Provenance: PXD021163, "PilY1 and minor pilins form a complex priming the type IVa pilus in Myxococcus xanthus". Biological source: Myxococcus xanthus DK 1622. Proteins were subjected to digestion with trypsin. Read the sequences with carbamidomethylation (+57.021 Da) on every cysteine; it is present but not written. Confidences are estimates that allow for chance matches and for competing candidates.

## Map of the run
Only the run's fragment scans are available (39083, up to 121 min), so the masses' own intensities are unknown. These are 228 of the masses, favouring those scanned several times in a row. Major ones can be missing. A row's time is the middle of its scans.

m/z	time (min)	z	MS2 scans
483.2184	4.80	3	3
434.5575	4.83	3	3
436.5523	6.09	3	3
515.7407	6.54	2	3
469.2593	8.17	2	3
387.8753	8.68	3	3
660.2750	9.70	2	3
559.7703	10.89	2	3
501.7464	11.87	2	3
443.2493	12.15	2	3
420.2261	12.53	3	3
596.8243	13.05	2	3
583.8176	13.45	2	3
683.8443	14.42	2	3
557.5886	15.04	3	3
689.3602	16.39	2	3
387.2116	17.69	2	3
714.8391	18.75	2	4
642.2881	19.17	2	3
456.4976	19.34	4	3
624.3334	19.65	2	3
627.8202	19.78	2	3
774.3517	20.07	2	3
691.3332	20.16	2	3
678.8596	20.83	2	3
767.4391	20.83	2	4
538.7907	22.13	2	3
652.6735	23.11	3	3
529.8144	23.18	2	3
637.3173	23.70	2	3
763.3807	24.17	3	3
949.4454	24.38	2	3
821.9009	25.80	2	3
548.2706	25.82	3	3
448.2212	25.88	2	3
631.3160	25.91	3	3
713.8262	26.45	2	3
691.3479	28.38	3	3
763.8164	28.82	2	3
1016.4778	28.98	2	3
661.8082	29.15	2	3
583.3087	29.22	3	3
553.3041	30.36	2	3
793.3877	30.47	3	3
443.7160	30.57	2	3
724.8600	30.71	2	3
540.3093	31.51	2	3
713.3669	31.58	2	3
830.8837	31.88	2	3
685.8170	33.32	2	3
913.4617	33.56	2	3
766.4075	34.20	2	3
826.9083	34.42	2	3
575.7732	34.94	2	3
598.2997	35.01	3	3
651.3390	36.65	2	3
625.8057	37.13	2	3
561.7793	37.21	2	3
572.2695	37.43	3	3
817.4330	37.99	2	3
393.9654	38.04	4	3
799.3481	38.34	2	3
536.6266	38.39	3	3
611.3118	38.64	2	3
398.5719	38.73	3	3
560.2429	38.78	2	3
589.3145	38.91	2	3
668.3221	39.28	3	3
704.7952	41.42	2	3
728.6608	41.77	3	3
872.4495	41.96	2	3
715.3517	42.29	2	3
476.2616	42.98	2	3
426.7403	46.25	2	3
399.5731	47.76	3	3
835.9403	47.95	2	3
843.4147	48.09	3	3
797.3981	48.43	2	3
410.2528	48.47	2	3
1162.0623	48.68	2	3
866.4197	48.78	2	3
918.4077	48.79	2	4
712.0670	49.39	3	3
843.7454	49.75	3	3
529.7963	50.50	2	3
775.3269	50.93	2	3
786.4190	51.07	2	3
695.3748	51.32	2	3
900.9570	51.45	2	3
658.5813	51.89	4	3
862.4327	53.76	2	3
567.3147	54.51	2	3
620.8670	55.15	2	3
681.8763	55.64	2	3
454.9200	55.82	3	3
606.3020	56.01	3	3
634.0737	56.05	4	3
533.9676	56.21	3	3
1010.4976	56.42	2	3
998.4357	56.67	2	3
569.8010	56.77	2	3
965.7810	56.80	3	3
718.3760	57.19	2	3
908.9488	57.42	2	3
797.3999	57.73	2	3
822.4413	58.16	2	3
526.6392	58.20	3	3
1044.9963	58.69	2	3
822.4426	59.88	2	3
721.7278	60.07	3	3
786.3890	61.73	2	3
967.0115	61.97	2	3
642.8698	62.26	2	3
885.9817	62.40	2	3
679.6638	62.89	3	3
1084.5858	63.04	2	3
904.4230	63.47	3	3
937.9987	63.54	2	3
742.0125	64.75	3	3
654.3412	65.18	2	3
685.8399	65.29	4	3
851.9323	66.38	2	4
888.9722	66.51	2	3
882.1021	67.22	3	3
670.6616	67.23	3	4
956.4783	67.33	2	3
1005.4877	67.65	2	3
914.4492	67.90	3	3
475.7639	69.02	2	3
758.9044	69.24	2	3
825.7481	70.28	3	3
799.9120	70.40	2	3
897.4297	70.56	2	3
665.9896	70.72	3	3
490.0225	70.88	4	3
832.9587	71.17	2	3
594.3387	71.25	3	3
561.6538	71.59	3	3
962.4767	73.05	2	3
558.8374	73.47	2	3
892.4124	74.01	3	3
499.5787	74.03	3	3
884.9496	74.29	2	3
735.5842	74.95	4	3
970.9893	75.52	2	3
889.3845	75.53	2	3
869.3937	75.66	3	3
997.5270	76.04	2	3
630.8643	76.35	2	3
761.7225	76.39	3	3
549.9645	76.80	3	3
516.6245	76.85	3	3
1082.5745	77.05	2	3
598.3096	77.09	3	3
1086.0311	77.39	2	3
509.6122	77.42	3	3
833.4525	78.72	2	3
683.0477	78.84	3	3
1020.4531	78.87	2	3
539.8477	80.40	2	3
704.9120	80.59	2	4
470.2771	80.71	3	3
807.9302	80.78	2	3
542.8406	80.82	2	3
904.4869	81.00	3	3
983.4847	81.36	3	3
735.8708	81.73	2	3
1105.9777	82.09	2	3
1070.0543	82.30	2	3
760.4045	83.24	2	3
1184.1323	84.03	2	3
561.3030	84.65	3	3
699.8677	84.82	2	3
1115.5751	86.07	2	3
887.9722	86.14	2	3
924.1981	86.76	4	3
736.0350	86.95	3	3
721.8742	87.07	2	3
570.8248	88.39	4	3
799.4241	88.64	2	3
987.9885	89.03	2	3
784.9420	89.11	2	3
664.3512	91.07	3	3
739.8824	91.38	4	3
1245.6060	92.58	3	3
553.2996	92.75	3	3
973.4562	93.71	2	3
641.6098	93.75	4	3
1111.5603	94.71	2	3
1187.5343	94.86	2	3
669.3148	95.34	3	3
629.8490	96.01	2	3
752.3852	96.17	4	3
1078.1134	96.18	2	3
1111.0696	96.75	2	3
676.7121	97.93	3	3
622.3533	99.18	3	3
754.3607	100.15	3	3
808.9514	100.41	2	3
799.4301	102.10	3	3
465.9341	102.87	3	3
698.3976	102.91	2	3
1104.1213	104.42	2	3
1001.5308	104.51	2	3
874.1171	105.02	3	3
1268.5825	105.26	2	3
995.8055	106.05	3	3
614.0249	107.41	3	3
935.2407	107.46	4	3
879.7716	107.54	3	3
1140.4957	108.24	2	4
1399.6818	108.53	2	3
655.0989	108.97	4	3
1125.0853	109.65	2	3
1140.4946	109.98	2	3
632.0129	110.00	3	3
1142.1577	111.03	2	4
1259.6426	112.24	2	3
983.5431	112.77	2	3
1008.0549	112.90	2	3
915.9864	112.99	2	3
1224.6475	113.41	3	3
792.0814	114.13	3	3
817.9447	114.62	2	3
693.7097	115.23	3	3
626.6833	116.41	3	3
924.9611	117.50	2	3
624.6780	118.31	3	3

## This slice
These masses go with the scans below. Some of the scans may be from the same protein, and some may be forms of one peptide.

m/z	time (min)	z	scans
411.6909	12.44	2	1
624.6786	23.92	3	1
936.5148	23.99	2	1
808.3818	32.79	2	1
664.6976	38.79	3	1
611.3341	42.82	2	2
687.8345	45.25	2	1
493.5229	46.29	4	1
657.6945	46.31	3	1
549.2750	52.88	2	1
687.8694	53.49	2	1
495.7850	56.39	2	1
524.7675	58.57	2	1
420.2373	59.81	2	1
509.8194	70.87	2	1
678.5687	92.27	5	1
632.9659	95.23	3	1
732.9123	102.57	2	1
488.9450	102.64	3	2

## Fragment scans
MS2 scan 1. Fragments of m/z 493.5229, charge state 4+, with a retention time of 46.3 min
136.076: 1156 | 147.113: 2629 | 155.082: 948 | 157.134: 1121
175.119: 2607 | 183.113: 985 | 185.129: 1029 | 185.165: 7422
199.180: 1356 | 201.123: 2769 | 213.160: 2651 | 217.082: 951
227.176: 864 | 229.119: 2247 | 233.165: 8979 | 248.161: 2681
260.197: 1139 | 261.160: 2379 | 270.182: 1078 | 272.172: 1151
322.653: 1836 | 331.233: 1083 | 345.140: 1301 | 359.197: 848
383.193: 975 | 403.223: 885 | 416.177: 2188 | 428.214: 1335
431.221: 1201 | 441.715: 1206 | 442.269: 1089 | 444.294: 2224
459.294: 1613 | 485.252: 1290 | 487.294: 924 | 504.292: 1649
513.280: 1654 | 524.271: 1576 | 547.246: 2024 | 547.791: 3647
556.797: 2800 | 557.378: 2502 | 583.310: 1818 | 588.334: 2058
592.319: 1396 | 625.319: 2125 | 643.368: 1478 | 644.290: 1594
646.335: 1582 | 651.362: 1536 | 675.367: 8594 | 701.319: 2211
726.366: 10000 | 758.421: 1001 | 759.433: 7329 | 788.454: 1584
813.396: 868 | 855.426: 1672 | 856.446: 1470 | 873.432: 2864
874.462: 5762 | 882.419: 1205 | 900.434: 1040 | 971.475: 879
Peaks accounted for:
ion	m/z
y(1) +K	147.113
y(2) +L	260.197
y(3) +A	331.233
y(4) +Q	459.294
y(5) +E	588.334
y(6) +S	675.367
y(7) +L	788.454
b(2) +IV	213.160
b(3) +G	270.182
b(6) +VHH	643.368
b(10)^2	513.280
b(11)^2 +S	556.797
b(12)^2 +A	592.319
b(17)^2	856.446
y(4)-17	442.269
b(11)-18^2	547.791
b(12)-18^2	583.310
a(2)	185.165
SEQ internal	345.140
PGLD internal	383.193
SEQA internal	416.177
Peptide call: IVGVHHPGLDSALSEQALK, firm
From: ATPase, AAA family (MXAN_7356, Q1CVV9)
Probably co-isolated: LFTTFETK, charge 2, m/z 493.76; its peaks: y(2) 248.161, b(2) 261.160, y(4) 524.271, y(5) 625.319, y(6) 726.366, y(7) 873.432

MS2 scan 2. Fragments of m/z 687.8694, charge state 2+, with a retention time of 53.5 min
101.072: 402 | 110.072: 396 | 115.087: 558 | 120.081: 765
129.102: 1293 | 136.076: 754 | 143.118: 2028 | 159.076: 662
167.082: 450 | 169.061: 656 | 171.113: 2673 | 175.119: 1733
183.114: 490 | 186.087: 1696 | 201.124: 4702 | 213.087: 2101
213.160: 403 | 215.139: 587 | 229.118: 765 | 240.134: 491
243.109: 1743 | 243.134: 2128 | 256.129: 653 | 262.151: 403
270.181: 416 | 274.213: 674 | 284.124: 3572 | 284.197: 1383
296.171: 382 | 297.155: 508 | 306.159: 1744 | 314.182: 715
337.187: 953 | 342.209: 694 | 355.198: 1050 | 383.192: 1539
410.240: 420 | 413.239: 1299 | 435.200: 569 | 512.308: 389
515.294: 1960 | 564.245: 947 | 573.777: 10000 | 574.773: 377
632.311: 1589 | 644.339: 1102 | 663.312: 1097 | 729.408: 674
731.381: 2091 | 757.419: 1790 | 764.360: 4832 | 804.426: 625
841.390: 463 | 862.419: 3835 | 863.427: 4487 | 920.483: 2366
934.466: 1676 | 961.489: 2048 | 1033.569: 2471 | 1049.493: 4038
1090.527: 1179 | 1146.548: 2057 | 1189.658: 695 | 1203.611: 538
Peaks accounted for:
ion	m/z
y(1) +R	175.119
y(5)	515.294
y(6) +E	644.339
y(7) +L	757.419
y(8) +Y	920.483
y(9) +L	1033.569
y(11) +GV	1189.658
b(2) +GQ	186.087
b(3) +G	243.109
b(2)-17	169.061
Imm-Q	101.072
Imm-Y	136.076
Peptide call: GQGVLYLEPAATR, good
From: TPR domain protein (MXAN_4627, Q1D3I0)
Probably co-isolated: AVLEVMVNNAASR, charge 2, m/z 687.36; its peaks: b(2) 171.113, y(2) 262.151, b(3) 284.197, b(4) 413.239, b(5) 512.308, y(6) 632.311, y(7) 731.381, y(8) 862.419, y(9) 961.489, y(10) 1090.527, y(11) 1203.611

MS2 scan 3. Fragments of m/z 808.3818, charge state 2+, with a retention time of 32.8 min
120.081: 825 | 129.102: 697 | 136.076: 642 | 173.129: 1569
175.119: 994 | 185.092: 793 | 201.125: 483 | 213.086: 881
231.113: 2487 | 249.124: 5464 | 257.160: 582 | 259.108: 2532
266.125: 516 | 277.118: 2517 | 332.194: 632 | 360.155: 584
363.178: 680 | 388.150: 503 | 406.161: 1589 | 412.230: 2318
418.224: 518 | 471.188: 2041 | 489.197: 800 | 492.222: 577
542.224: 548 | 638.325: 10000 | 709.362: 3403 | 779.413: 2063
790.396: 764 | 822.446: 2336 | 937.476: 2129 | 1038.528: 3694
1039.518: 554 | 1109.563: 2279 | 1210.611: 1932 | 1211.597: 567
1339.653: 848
Peaks accounted for:
ion	m/z
y(3) +HQK	412.230
y(5) +PE	638.325
y(6) +A	709.362
y(7) +L	822.446
y(8) +D	937.476
y(9) +T	1038.528
y(10) +A	1109.563
y(11) +T	1210.611
y(12) +E	1339.653
b(2) +EF	277.118
b(3) +E	406.161
y(1)-18	129.102
y(2)-18	257.160
b(2)-18	259.108
b(3)-18	388.150
b(4)-18	489.197
a(2)	249.124
HQ internal	266.125
PEHQ internal	492.222
Imm-F	120.081
Peptide call: EFETATDLAPEHQK, firm
From: TPR domain protein (MXAN_4627, Q1D3I0)

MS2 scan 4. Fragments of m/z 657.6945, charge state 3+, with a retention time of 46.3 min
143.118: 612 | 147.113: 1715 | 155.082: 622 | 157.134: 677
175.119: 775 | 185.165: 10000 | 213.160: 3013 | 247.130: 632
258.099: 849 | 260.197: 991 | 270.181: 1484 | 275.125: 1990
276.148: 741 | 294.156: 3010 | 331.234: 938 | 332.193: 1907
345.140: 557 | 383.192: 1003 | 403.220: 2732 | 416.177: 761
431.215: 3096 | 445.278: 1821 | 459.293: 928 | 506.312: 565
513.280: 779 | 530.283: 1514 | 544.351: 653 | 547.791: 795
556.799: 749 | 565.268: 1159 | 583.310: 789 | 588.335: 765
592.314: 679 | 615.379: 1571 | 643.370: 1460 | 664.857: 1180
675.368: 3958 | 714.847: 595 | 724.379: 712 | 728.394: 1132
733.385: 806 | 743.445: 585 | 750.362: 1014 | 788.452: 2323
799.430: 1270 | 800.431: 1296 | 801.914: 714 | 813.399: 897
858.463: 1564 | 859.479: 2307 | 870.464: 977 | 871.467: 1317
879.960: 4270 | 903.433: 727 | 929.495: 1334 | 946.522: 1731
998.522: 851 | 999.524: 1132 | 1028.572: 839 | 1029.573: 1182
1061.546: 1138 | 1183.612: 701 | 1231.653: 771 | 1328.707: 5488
Same neutral mass as scan 1, in a different charge state and at about the same time. The peaks in common include scan 1's b(12)^2, y(1), y(2), y(3), y(4), y(5), y(6) and y(7).
Peaks accounted for:
ion	m/z
y(1) +K	147.113
y(2) +L	260.197
y(3) +A	331.234
y(4) +Q	459.293
y(5) +E	588.335
y(6) +S	675.368
y(7) +L	788.452
y(9) +SA	946.522
y(10) +D	1061.546
y(12) +GL	1231.653
y(13) +P	1328.707
y(13)^2	664.857
y(14)^2 +H	733.385
y(15)^2 +H	801.914
y(17)^2 +GV	879.960
y(18)^2 +V	929.495
b(2) +IV	213.160
b(3) +G	270.181
b(5) +VH	506.312
b(6) +H	643.370
b(10)^2	513.280
b(11)^2 +S	556.799
b(12) +A	1183.612
b(12)^2	592.314
y(14)-18^2	724.379
b(11)-18^2	547.791
b(12)-18^2	583.310
a(2)	185.165
PG internal	155.082
HH-28 internal	247.130
HH internal	275.125
GVH internal	294.156
SEQ internal	345.140
PGLD internal	383.192
SEQA internal	416.177
GVHH internal	431.215
Peptide call: IVGVHHPGLDSALSEQALK, firm
From: ATPase, AAA family (MXAN_7356, Q1CVV9)
Probably co-isolated: KVAESGGVAAAGLDQAVIGQK, charge 3, m/z 657.03; its peaks: y(3) 332.193, y(4) 445.278, y(6) 615.379, b(8) 728.394, y(7) 743.445, b(9) 799.430, y(8) 858.463, b(10) 870.464, b(12) 998.522, y(10) 1028.572

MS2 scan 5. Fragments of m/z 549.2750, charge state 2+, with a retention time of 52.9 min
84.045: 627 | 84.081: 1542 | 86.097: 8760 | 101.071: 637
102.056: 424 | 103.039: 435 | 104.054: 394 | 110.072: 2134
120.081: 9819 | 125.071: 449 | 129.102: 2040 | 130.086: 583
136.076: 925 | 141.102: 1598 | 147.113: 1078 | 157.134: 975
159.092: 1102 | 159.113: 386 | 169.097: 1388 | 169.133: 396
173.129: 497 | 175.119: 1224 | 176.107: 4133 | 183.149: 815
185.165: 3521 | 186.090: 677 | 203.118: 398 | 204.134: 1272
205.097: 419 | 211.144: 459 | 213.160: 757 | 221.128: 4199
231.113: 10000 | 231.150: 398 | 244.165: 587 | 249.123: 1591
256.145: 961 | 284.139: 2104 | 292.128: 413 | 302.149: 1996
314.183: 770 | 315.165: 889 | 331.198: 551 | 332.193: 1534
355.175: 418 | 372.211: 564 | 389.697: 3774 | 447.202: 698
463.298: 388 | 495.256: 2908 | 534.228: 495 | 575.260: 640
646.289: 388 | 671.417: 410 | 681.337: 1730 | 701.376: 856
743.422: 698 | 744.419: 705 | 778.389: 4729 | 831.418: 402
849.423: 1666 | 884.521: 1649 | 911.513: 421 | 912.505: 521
Peaks accounted for:
ion	m/z
y(1) +K	147.113
y(2) +G	204.134
y(3) +Q	332.193
y(4) +Y	495.256
y(5) +W	681.337
y(6) +P	778.389
y(6)^2	389.697
y(7) +A	849.423
b(2) +FT	249.123
y(1)-18	129.102
y(1)-17	130.086
y(3)-18	314.183
y(3)-17	315.165
b(2)-18	231.113
b(3)-18	302.149
a(2)	221.128
AP-28 internal	141.102
AP internal	169.097
PW-28 internal	256.145
PW internal	284.139
YQ internal	292.128
APW internal	355.175
PWY internal	447.202
PWYQ internal	575.260
Imm-Q-17	84.045
Imm-K-17	84.081
Imm-Q	101.071
Imm-F	120.081
Imm-Y	136.076
Imm-W	159.092
Peptide call: FTAPWYQGK, firm
From: Thioesterase-like protein (MXAN_0761, Q1DE96)

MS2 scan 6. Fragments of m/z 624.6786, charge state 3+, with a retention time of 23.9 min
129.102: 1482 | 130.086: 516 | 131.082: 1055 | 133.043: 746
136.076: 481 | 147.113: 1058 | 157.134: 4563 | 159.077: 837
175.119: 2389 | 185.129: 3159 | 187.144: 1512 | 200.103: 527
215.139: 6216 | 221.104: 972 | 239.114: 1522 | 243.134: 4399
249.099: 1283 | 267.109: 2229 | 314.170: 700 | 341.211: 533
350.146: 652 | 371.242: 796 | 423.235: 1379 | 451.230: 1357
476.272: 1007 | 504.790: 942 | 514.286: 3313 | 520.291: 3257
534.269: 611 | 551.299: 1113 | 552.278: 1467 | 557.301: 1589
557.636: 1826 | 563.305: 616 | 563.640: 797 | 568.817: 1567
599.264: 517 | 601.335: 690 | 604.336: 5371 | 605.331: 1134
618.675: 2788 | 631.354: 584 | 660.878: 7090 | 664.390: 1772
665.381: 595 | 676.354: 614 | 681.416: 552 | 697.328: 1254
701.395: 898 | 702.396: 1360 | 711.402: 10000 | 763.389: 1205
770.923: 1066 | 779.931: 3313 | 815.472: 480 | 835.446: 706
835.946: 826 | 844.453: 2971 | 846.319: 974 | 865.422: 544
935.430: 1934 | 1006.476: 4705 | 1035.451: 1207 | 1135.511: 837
Peaks accounted for:
ion	m/z
y(1) +R	175.119
y(3) +PV	371.242
y(6) +PGR	681.416
y(6)^2	341.211
y(9)^2 +AQQ	504.790
y(10)^2 +Q	568.817
y(11)^2 +A	604.336
y(12)^2 +L	660.878
y(13)^2 +T	711.402
y(14)^2 +H	779.931
y(14)^3	520.291
y(15)^2 +E	844.453
y(15)^3	563.305
b(2) +AL	185.129
b(3) +E	314.170
b(4) +H	451.230
b(5) +T	552.278
y(6)-17	664.390
y(13)-18^2	702.396
y(14)-18^2	770.923
y(15)-18^2	835.446
y(15)-17^2	835.946
b(5)-18	534.269
a(2)	157.134
a(4)	423.235
prec-18^3	618.675
TL-28 internal	187.144
AQ internal	200.103
TL internal	215.139
HT-18 internal	221.104
HT internal	239.114
LE internal	243.134
EH-18 internal	249.099
EH internal	267.109
y(15)^3 iso1	563.640
Peptide call: ALEHTLAQAQQPGRPVR, firm
From: Thioesterase-like protein (MXAN_0761, Q1DE96)

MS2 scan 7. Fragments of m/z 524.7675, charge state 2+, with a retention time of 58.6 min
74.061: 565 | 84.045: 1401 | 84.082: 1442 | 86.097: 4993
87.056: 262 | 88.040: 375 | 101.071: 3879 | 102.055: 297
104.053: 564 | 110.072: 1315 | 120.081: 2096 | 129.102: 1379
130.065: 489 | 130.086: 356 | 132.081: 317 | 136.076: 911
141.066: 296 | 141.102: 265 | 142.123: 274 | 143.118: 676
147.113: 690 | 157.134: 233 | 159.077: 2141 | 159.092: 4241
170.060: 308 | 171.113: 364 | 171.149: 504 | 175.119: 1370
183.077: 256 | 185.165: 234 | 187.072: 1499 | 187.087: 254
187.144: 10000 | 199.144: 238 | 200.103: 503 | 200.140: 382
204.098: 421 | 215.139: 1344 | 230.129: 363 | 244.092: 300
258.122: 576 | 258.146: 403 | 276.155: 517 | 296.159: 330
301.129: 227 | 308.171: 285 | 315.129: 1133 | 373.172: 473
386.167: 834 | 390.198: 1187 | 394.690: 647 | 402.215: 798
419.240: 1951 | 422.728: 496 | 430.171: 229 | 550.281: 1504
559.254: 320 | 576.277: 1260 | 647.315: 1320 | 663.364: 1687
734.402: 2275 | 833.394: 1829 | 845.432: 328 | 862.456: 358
Peaks accounted for:
ion	m/z
y(1) +R	175.119
y(3) +PF	419.240
y(4) +M	550.281
y(5) +L	663.364
y(6) +A	734.402
y(7) +Q	862.456
b(2) +DA	187.072
b(3) +Q	315.129
b(4) +A	386.167
y(3)-17	402.215
y(7)-17	845.432
a(1)	88.040
a(2)	159.077
Imm-Q-17	84.045
Imm-L/I	86.097
Imm-Q	101.071
Imm-M	104.053
Imm-F	120.081
Peptide call: DAQALMPFR, good
From: Tryptophan 2,3-dioxygenase (kynA, Q1CVR6)

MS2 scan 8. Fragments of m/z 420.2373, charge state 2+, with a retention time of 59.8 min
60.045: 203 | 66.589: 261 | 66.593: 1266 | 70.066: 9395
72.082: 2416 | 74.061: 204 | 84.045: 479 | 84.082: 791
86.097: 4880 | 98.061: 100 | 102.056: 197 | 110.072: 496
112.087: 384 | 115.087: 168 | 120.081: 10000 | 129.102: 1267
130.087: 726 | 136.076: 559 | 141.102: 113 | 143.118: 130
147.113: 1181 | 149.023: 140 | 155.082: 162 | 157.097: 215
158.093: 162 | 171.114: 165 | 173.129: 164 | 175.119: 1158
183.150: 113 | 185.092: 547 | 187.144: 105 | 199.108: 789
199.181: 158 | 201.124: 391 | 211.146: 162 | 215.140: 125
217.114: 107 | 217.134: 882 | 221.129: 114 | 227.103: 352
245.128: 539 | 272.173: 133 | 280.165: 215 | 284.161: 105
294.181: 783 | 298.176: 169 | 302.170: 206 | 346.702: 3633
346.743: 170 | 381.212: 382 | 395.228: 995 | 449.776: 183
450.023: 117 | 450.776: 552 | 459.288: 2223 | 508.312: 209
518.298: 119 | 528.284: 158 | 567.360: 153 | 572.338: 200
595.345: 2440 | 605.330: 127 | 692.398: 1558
Peaks accounted for:
ion	m/z
y(1) +K	147.113
y(2) +F	294.181
y(3) +T	395.228
y(4) +I	508.312
y(5) +S	595.345
y(5)^2	298.176
y(6) +P	692.398
y(6)^2	346.702
b(2) +FP	245.128
y(1)-18	129.102
y(1)-17	130.087
b(5)-18	528.284
a(2)	217.134
PS-28 internal	157.097
SI-28 internal	173.129
PS internal	185.092
IT-28 internal	187.144
SI internal	201.124
IT internal	215.140
SIT-18 internal	284.161
SIT internal	302.170
Imm-S	60.045
Imm-P	70.066
Imm-T	74.061
Imm-K-17	84.082
Imm-L/I	86.097
Imm-F	120.081
Peptide call: FPSITFK, firm
From: YceI-like family protein (MXAN_4355, Q1D495)

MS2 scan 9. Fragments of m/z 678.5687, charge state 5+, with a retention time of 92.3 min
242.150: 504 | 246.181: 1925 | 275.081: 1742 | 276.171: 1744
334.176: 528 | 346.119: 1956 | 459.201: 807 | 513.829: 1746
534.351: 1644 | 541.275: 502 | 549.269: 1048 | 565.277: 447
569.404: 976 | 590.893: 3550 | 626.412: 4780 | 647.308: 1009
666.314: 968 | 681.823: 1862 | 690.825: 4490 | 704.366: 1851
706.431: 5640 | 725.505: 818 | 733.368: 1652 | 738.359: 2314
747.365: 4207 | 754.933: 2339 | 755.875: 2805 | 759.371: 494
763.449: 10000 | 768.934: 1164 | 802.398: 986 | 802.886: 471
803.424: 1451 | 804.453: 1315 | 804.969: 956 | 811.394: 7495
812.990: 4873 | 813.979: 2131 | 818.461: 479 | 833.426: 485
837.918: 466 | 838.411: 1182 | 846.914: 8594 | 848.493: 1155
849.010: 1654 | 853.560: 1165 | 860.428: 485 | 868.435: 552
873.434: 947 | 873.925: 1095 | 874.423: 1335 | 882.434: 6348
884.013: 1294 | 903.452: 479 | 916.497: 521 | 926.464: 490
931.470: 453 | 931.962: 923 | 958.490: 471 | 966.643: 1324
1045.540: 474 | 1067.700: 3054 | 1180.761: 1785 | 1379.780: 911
Peaks accounted for:
ion	m/z
y(2) +VK	246.181
y(5) +PLL	569.404
y(6) +R	725.505
y(7) +Q	853.560
y(8) +L	966.643
y(9) +T	1067.700
y(9)^2	534.351
y(10)^2 +L	590.893
y(11)^2 +A	626.412
y(12)^2 +C	706.431
y(13)^2 +N	763.449
y(14)^2 +V	812.990
y(15)^2 +A	848.493
y(16)^2 +A	884.013
b(2) +FK	276.171
b(5) +GTD	549.269
b(8) +TYL	926.464
b(11)^2 +THE	647.308
b(12)^2 +S	690.825
b(13)^2 +L	747.365
b(14)^2 +Q	811.394
b(14)^3	541.275
b(15)^2 +A	846.914
b(16)^2 +A	882.434
b(17)^2 +V	931.962
y(13)-17^2	754.933
b(12)-18^2	681.823
b(13)-18^2	738.359
b(14)-18^2	802.398
b(14)-17^2	802.886
b(15)-18^2	837.918
b(15)-17^2	838.411
b(16)-18^2	873.434
b(16)-17^2	873.925
LQ internal	242.150
NC internal	275.081
NCA internal	346.119
NCAL internal	459.201
b(16)-17^2 iso1	874.423
Peptide call: FKGTDTYLTHESLQAAVNCALTLQRPLLVK at M+1, firm
From: ATPase, AAA family (MXAN_7356, Q1CVV9)

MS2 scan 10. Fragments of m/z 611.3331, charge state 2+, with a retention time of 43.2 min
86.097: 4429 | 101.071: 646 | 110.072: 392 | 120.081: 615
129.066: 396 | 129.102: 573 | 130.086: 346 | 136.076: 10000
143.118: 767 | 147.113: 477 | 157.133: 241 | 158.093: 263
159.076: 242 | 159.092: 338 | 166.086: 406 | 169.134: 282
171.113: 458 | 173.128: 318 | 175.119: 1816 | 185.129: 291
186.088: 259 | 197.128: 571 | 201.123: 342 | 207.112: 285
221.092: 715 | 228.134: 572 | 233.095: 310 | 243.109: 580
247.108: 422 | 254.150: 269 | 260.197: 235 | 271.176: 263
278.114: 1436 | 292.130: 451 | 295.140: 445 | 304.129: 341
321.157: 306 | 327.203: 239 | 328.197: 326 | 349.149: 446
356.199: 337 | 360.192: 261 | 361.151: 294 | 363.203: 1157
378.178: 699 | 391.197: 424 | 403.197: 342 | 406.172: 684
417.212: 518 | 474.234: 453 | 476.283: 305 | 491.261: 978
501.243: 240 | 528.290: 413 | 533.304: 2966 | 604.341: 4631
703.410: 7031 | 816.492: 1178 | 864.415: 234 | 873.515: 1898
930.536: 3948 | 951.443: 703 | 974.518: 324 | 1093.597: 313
Peaks accounted for:
ion	m/z
y(1) +R	175.119
y(4) +STL	476.283
y(5) +G	533.304
y(6) +A	604.341
y(7) +V	703.410
y(8) +I	816.492
y(9) +G	873.515
y(10) +G	930.536
y(11) +Y	1093.597
b(2) +GA	129.066
b(3) +Y	292.130
b(4) +G	349.149
b(5) +G	406.172
y(1)-17	158.093
y(2)-17	271.176
b(6)-18	501.243
a(2)	101.071
a(4)	321.157
a(5)	378.178
GI-28 internal	143.118
GI internal	171.113
YG internal	221.092
GGI internal	228.134
YGG internal	278.114
GGIV internal	327.203
YGGI internal	391.197
Imm-L/I	86.097
Imm-Y	136.076
Peptide call: GAYGGIVAGSTLR, firm
From: Thioesterase-like protein (MXAN_0761, Q1DE96)

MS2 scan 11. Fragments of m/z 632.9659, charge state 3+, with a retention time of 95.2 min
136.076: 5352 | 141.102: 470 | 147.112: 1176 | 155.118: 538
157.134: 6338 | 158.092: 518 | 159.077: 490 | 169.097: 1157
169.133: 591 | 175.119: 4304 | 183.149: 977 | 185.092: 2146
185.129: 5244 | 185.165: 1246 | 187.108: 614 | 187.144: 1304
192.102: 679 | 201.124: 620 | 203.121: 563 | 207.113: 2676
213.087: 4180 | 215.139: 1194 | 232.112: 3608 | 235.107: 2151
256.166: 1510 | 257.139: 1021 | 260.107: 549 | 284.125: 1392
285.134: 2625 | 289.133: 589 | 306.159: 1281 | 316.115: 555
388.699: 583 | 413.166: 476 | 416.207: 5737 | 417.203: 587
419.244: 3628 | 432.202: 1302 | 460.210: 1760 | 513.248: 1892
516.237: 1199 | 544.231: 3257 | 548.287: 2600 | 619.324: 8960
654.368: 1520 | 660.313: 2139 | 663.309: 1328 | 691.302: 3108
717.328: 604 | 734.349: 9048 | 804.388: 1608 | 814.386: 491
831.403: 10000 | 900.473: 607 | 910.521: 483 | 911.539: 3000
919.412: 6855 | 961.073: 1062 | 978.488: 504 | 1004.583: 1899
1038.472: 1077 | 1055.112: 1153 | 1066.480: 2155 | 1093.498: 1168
Peaks accounted for:
ion	m/z
y(1) +R	175.119
y(2) +M	306.159
y(3) +L	419.244
y(4) +E	548.287
y(5) +A	619.324
y(6) +D	734.349
y(7) +P	831.403
y(7)^2	416.207
y(9) +DF	1093.498
b(2) +CV	260.107
b(4) +FH	544.231
b(5) +F	691.302
b(6) +I	804.388
b(7) +D	919.412
b(7)^2	460.210
b(8) +F	1066.480
y(1)-17	158.092
y(2)-17	289.133
y(6)-17	717.328
a(2)	232.112
a(4)	516.237
a(5)	663.309
PD-28 internal	185.092
PD internal	213.087
FH-28 internal	257.139
PDA internal	284.125
FH internal	285.134
DAE internal	316.115
PDAE internal	413.166
FHF internal	432.202
HFID internal	513.248
Peptide call: CVFHFIDFPDAELMR, firm
From: ATPase, AAA family (MXAN_7356, Q1CVV9)

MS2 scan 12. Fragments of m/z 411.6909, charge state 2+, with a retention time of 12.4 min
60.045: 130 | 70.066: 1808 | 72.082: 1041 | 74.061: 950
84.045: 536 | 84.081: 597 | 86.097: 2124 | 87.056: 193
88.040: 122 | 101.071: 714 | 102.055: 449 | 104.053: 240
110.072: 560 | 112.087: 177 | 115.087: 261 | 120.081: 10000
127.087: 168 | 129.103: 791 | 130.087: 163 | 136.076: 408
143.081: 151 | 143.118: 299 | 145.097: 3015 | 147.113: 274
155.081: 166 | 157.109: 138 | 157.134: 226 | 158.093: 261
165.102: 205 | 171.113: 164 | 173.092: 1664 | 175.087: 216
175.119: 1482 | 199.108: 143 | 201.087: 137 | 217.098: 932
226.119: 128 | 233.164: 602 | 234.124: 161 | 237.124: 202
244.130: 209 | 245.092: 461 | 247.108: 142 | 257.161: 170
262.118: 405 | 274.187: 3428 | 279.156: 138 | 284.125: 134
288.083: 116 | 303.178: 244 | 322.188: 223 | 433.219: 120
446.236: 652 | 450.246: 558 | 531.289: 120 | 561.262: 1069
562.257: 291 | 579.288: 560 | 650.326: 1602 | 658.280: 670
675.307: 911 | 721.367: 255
Peaks accounted for:
ion	m/z
y(1) +R	175.119
y(2) +V	274.187
y(4) +GD	446.236
y(5) +D	561.262
y(6) +N	675.307
b(2) +FN	262.118
y(1)-18	157.109
y(1)-17	158.093
y(2)-17	257.161
y(6)-17	658.280
b(2)-17	245.092
a(2)	234.124
DGD internal	288.083
Imm-V	72.082
Imm-N	87.056
Imm-D	88.040
Imm-R-17	112.087
Imm-F	120.081
Peptide call: FNDGDVR, firm
From: ATPase, AAA family (MXAN_7356, Q1CVV9)

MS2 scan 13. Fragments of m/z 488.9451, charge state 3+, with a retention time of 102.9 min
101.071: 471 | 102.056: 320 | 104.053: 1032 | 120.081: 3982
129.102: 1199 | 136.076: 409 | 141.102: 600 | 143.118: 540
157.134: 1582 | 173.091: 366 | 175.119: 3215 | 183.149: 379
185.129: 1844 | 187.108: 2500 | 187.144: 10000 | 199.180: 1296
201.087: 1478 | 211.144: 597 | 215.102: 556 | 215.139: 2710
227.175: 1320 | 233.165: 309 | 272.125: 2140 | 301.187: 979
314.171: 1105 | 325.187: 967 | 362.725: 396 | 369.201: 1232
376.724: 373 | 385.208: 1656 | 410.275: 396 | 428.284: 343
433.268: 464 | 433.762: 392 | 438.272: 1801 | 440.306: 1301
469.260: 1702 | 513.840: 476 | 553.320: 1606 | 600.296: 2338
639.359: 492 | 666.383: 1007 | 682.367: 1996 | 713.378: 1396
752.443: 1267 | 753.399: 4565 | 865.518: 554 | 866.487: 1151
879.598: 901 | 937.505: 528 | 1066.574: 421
Peaks accounted for:
ion	m/z
y(1) +R	175.119
y(3) +GH	369.201
y(5) +AL	553.320
y(6) +E	682.367
y(7) +A	753.399
y(8) +I	866.487
y(9) +A	937.505
y(9)^2	469.260
y(10) +E	1066.574
b(2) +TL	215.139
a(2)	187.144
LA-28 internal	157.134
AE-28 internal	173.091
LA internal	185.129
LL-28 internal	199.180
AE internal	201.087
LL internal	227.175
AEA internal	272.125
LAE internal	314.171
LAEA internal	385.208
Imm-E	102.056
Peptide call: TLLAEAIAEALGHR, firm
From: ATPase, AAA family (MXAN_7356, Q1CVV9)

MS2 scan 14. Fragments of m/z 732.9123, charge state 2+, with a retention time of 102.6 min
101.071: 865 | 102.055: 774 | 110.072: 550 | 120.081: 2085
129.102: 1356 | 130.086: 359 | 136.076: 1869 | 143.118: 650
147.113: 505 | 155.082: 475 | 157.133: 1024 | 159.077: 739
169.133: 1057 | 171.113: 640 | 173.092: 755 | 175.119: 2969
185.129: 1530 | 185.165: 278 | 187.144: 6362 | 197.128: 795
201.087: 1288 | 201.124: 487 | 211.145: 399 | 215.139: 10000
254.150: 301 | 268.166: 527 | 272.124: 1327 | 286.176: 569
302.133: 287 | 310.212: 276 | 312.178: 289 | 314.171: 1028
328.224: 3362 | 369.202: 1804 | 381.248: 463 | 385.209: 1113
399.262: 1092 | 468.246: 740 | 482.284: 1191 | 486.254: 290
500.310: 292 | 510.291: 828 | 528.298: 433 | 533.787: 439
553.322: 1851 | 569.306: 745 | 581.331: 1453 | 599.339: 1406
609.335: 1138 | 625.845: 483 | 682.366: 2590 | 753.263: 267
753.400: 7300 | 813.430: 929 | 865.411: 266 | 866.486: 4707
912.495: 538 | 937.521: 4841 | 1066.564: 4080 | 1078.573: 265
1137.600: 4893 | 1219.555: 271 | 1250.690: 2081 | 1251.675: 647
Same neutral mass as scan 13, in a different charge state and at about the same time. The peaks in common include that scan's y(1), y(3), y(5), y(6), y(7), y(8), y(9) and y(10).
Peaks accounted for:
ion	m/z
y(1) +R	175.119
y(2) +H	312.178
y(3) +G	369.202
y(4) +L	482.284
y(5) +A	553.322
y(6) +E	682.366
y(7) +A	753.400
y(8) +I	866.486
y(9) +A	937.521
y(10) +E	1066.564
y(10)^2	533.787
y(11) +A	1137.600
y(11)^2	569.306
y(12) +L	1250.690
y(12)^2	625.845
b(2) +TL	215.139
b(3) +L	328.224
b(4) +A	399.262
b(5) +E	528.298
b(6) +A	599.339
b(9) +IAE	912.495
b(2)-18	197.128
b(3)-18	310.212
b(4)-18	381.248
b(5)-18	510.291
b(6)-18	581.331
a(2)	187.144
a(5)	500.310
LG-28 internal	143.118
LA-28 internal	157.133
LG internal	171.113
AE-28 internal	173.092
LA internal	185.129
AE internal	201.087
AEA internal	272.124
LAE internal	314.171
LAEA internal	385.209
Imm-E	102.055
Imm-H	110.072
Peptide call: TLLAEAIAEALGHR, firm
From: ATPase, AAA family (MXAN_7356, Q1CVV9)

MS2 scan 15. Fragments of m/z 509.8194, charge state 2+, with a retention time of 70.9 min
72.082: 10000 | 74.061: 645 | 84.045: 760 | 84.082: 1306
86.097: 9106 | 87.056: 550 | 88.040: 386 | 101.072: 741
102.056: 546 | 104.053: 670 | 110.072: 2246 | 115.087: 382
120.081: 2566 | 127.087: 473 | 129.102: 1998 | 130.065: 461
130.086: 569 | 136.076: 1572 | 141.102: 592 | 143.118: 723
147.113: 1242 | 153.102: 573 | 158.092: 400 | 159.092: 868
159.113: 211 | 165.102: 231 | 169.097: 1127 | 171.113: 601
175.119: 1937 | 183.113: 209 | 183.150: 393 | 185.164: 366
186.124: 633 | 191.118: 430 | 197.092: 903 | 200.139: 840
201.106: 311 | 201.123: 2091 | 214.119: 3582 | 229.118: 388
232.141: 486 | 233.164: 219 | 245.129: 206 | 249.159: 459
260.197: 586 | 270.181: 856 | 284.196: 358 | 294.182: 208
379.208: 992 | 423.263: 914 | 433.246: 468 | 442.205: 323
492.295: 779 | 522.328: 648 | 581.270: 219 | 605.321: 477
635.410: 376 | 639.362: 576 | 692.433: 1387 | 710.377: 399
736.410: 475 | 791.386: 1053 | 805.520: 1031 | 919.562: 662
Peaks accounted for:
ion	m/z
y(1) +K	147.113
y(2) +L	260.197
y(3) +Y	423.263
y(4) +V	522.328
y(5) +L	635.410
y(6) +G	692.433
y(7) +L	805.520
y(8) +N	919.562
b(2) +VN	214.119
y(1)-18	129.102
y(1)-17	130.086
b(2)-17	197.092
a(2)	186.124
LG-28 internal	143.118
LG internal	171.113
GLV internal	270.181
LGL internal	284.196
GLVY internal	433.246
Imm-V	72.082
Imm-K-17	84.082
Imm-L/I	86.097
Imm-N	87.056
Imm-Y	136.076
Peptide call: VNLGLVYLK, firm
From: TPR domain protein (MXAN_4627, Q1D3I0)

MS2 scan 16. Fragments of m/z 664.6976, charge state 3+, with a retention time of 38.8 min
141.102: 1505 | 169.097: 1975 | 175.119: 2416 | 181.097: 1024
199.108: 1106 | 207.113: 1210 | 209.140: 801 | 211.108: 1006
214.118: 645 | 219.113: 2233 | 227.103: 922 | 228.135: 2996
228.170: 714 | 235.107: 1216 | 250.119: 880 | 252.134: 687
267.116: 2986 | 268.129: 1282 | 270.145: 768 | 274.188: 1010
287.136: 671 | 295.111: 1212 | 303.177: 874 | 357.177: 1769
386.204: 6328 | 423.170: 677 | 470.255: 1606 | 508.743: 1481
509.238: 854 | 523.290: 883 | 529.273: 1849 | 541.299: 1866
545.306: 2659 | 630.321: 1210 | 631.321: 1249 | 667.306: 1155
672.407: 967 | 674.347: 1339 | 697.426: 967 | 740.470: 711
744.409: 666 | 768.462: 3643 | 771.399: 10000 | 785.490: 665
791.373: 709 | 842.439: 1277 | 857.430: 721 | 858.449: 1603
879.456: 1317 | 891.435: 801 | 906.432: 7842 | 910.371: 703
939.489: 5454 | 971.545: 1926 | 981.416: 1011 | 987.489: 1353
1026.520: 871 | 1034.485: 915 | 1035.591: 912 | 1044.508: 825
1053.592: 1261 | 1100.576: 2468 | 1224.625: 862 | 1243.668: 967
Peaks accounted for:
ion	m/z
y(1) +R	175.119
y(2) +V	274.188
y(5) +SSP	545.306
y(6) +E	674.347
y(7) +P	771.399
y(7)^2	386.204
y(8) +A	842.439
y(9) +P	939.489
y(10) +S	1026.520
y(12) +PT	1224.625
b(2) +KV	228.170
b(7)	697.426
b(8) +A	768.462
b(11) +PTS	1053.592
b(11)-18	1035.591
a(8)	740.470
PAT-18 internal	252.134
PAT internal	270.145
PATS internal	357.177
PATSLA internal	541.299
Peptide call: KVPATSLAPTSPAPESSPVR, firm
From: TPR domain protein (MXAN_4627, Q1D3I0)
Probably co-isolated: YMQPAASEFER, charge 2, m/z 664.80; its peaks: b(2) 295.111, b(3) 423.170, y(5) 667.306, y(8) 906.432, y(9) 1034.485

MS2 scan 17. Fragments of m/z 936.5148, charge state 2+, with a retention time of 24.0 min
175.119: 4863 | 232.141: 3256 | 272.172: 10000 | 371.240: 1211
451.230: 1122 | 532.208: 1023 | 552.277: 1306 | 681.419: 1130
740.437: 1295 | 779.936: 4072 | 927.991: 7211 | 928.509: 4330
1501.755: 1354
Same neutral mass as scan 6, at another charge and at about the same time. Recurring here: that scan's b(4), b(5), y(1), y(3), y(6) and y(14)^2.
Peaks accounted for:
ion	m/z
y(1) +R	175.119
y(3) +PV	371.240
y(6) +PGR	681.419
y(14)^2	779.936
b(4)	451.230
b(5) +T	552.277
prec-17^2	927.991
Peptide call: ALEHTLAQAQQPGRPVR, good
From: Thioesterase-like protein (MXAN_0761, Q1DE96)

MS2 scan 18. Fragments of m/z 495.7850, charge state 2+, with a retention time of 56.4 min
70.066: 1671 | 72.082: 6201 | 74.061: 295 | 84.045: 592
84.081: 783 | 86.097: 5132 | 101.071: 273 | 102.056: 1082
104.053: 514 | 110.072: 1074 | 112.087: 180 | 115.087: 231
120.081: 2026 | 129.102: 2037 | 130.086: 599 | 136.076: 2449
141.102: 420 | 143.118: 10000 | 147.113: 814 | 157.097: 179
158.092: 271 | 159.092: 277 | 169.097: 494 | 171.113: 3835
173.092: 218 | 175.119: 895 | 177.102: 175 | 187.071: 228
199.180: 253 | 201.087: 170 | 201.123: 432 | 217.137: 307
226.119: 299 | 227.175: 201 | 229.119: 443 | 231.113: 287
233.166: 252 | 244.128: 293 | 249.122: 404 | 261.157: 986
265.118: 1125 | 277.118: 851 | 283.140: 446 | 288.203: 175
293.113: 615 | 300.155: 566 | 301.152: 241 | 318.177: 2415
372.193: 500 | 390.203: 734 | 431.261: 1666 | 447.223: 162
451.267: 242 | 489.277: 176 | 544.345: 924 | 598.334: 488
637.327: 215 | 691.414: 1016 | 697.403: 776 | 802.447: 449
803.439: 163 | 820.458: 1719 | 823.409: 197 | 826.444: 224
Peaks accounted for:
ion	m/z
y(1) +K	147.113
y(2) +N	261.157
y(3) +G	318.177
y(4) +L	431.261
y(5) +L	544.345
y(6) +F	691.414
y(7) +E	820.458
b(2) +AV	171.113
b(3) +E	300.155
b(4) +F	447.223
y(1)-18	129.102
y(1)-17	130.086
y(2)-17	244.128
y(3)-17	301.152
y(7)-18	802.447
b(8)-18	826.444
a(2)	143.118
LL-28 internal	199.180
VE-28 internal	201.123
LL internal	227.175
VE internal	229.119
EF-28 internal	249.122
EF internal	277.118
EFL-18 internal	372.193
EFL internal	390.203
Imm-V	72.082
Imm-E-18	84.045
Imm-K-17	84.081
Imm-L/I	86.097
Imm-E	102.056
Imm-F	120.081
Peptide call: AVEFLLGNK, firm
From: Tryptophan 2,3-dioxygenase (kynA, Q1CVR6)

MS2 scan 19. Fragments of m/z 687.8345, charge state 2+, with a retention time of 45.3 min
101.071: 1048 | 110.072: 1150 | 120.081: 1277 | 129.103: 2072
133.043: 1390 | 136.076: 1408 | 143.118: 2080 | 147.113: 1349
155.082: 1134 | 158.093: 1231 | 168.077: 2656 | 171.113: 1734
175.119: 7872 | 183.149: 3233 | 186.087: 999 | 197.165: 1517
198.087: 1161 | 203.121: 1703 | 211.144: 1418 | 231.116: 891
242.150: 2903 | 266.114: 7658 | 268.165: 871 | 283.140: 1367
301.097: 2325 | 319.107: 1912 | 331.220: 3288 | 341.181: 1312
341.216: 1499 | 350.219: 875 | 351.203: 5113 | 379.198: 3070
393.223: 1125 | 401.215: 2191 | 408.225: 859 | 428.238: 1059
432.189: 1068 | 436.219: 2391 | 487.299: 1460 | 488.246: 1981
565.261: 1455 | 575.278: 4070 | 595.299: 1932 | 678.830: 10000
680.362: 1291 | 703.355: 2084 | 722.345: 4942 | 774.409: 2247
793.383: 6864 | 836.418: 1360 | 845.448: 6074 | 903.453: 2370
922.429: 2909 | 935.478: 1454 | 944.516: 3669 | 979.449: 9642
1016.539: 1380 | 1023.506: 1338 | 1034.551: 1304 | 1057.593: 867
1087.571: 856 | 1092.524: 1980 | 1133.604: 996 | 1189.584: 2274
Peaks accounted for:
ion	m/z
y(1) +R	175.119
y(3) +PE	401.215
y(4) +S	488.246
y(5) +S	575.278
y(6) +F	722.345
y(7) +A	793.383
y(8) +E	922.429
y(9) +G	979.449
y(10) +L	1092.524
y(11) +P	1189.584
y(11)^2	595.299
b(2) +QG	186.087
b(3) +P	283.140
b(2)-18	168.077
b(3)-17	266.114
b(4)-17	379.198
b(5)-17	436.219
b(6)-17	565.261
a(1)	101.071
a(2)	158.093
prec-18^2	678.830
LG-28 internal	143.118
GP internal	155.082
LG internal	171.113
PL-28 internal	183.149
PL internal	211.144
GPL internal	268.165
Imm-F	120.081
Peptide call: QGPLGEAFSSPER, firm
From: ATPase, AAA family (MXAN_7356, Q1CVV9)

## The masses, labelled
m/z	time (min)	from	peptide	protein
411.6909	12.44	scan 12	FNDGDVR	ATPase, AAA family (Q1CVV9)
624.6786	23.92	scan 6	ALEHTLAQAQQPGRPVR	Thioesterase-like protein (Q1DE96)
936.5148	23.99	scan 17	ALEHTLAQAQQPGRPVR	Thioesterase-like protein (Q1DE96)
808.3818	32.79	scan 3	EFETATDLAPEHQK	TPR domain protein (Q1D3I0)
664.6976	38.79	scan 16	KVPATSLAPTSPAPESSPVR	TPR domain protein (Q1D3I0)
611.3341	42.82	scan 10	GAYGGIVAGSTLR	Thioesterase-like protein (Q1DE96)
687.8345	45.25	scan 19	QGPLGEAFSSPER	ATPase, AAA family (Q1CVV9)
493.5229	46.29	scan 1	IVGVHHPGLDSALSEQALK	ATPase, AAA family (Q1CVV9)
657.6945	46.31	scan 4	IVGVHHPGLDSALSEQALK	ATPase, AAA family (Q1CVV9)
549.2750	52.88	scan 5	FTAPWYQGK	Thioesterase-like protein (Q1DE96)
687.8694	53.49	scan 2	GQGVLYLEPAATR	TPR domain protein (Q1D3I0)
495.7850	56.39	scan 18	AVEFLLGNK	kynA
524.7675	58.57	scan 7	DAQALMPFR	kynA
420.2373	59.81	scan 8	FPSITFK	YceI-like family protein (Q1D495)
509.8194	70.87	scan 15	VNLGLVYLK	TPR domain protein (Q1D3I0)
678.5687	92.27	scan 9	FKGTDTYLTHESLQAAVNCALTLQRPLLVK at M+1	ATPase, AAA family (Q1CVV9)
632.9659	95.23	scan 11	CVFHFIDFPDAELMR	ATPase, AAA family (Q1CVV9)
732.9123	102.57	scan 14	TLLAEAIAEALGHR	ATPase, AAA family (Q1CVV9)
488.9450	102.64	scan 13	TLLAEAIAEALGHR	ATPase, AAA family (Q1CVV9)

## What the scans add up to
- Scans 1, 4, 9, 11, 12, 13, 14 and 19: 6 peptides of ATPase, AAA family (MXAN_7356, Q1CVV9). These scans cover residues 16-45, 53-66, 96-102, 110-122, 185-199 and 201-219 of its 288 residues.
- Scans 2, 3, 15 and 16: 4 peptides of TPR domain protein (MXAN_4627, Q1D3I0). These scans cover residues 90-98, 108-121, 263-282 and 366-378 of its 498 residues.
- Scans 5, 6, 10 and 17: 3 peptides of Thioesterase-like protein (MXAN_0761, Q1DE96). These scans cover residues 23-61 of its 270 residues.
- Scans 7 and 18: 2 peptides of Tryptophan 2,3-dioxygenase (kynA, Q1CVR6). These scans cover residues 133-150 of its 291 residues.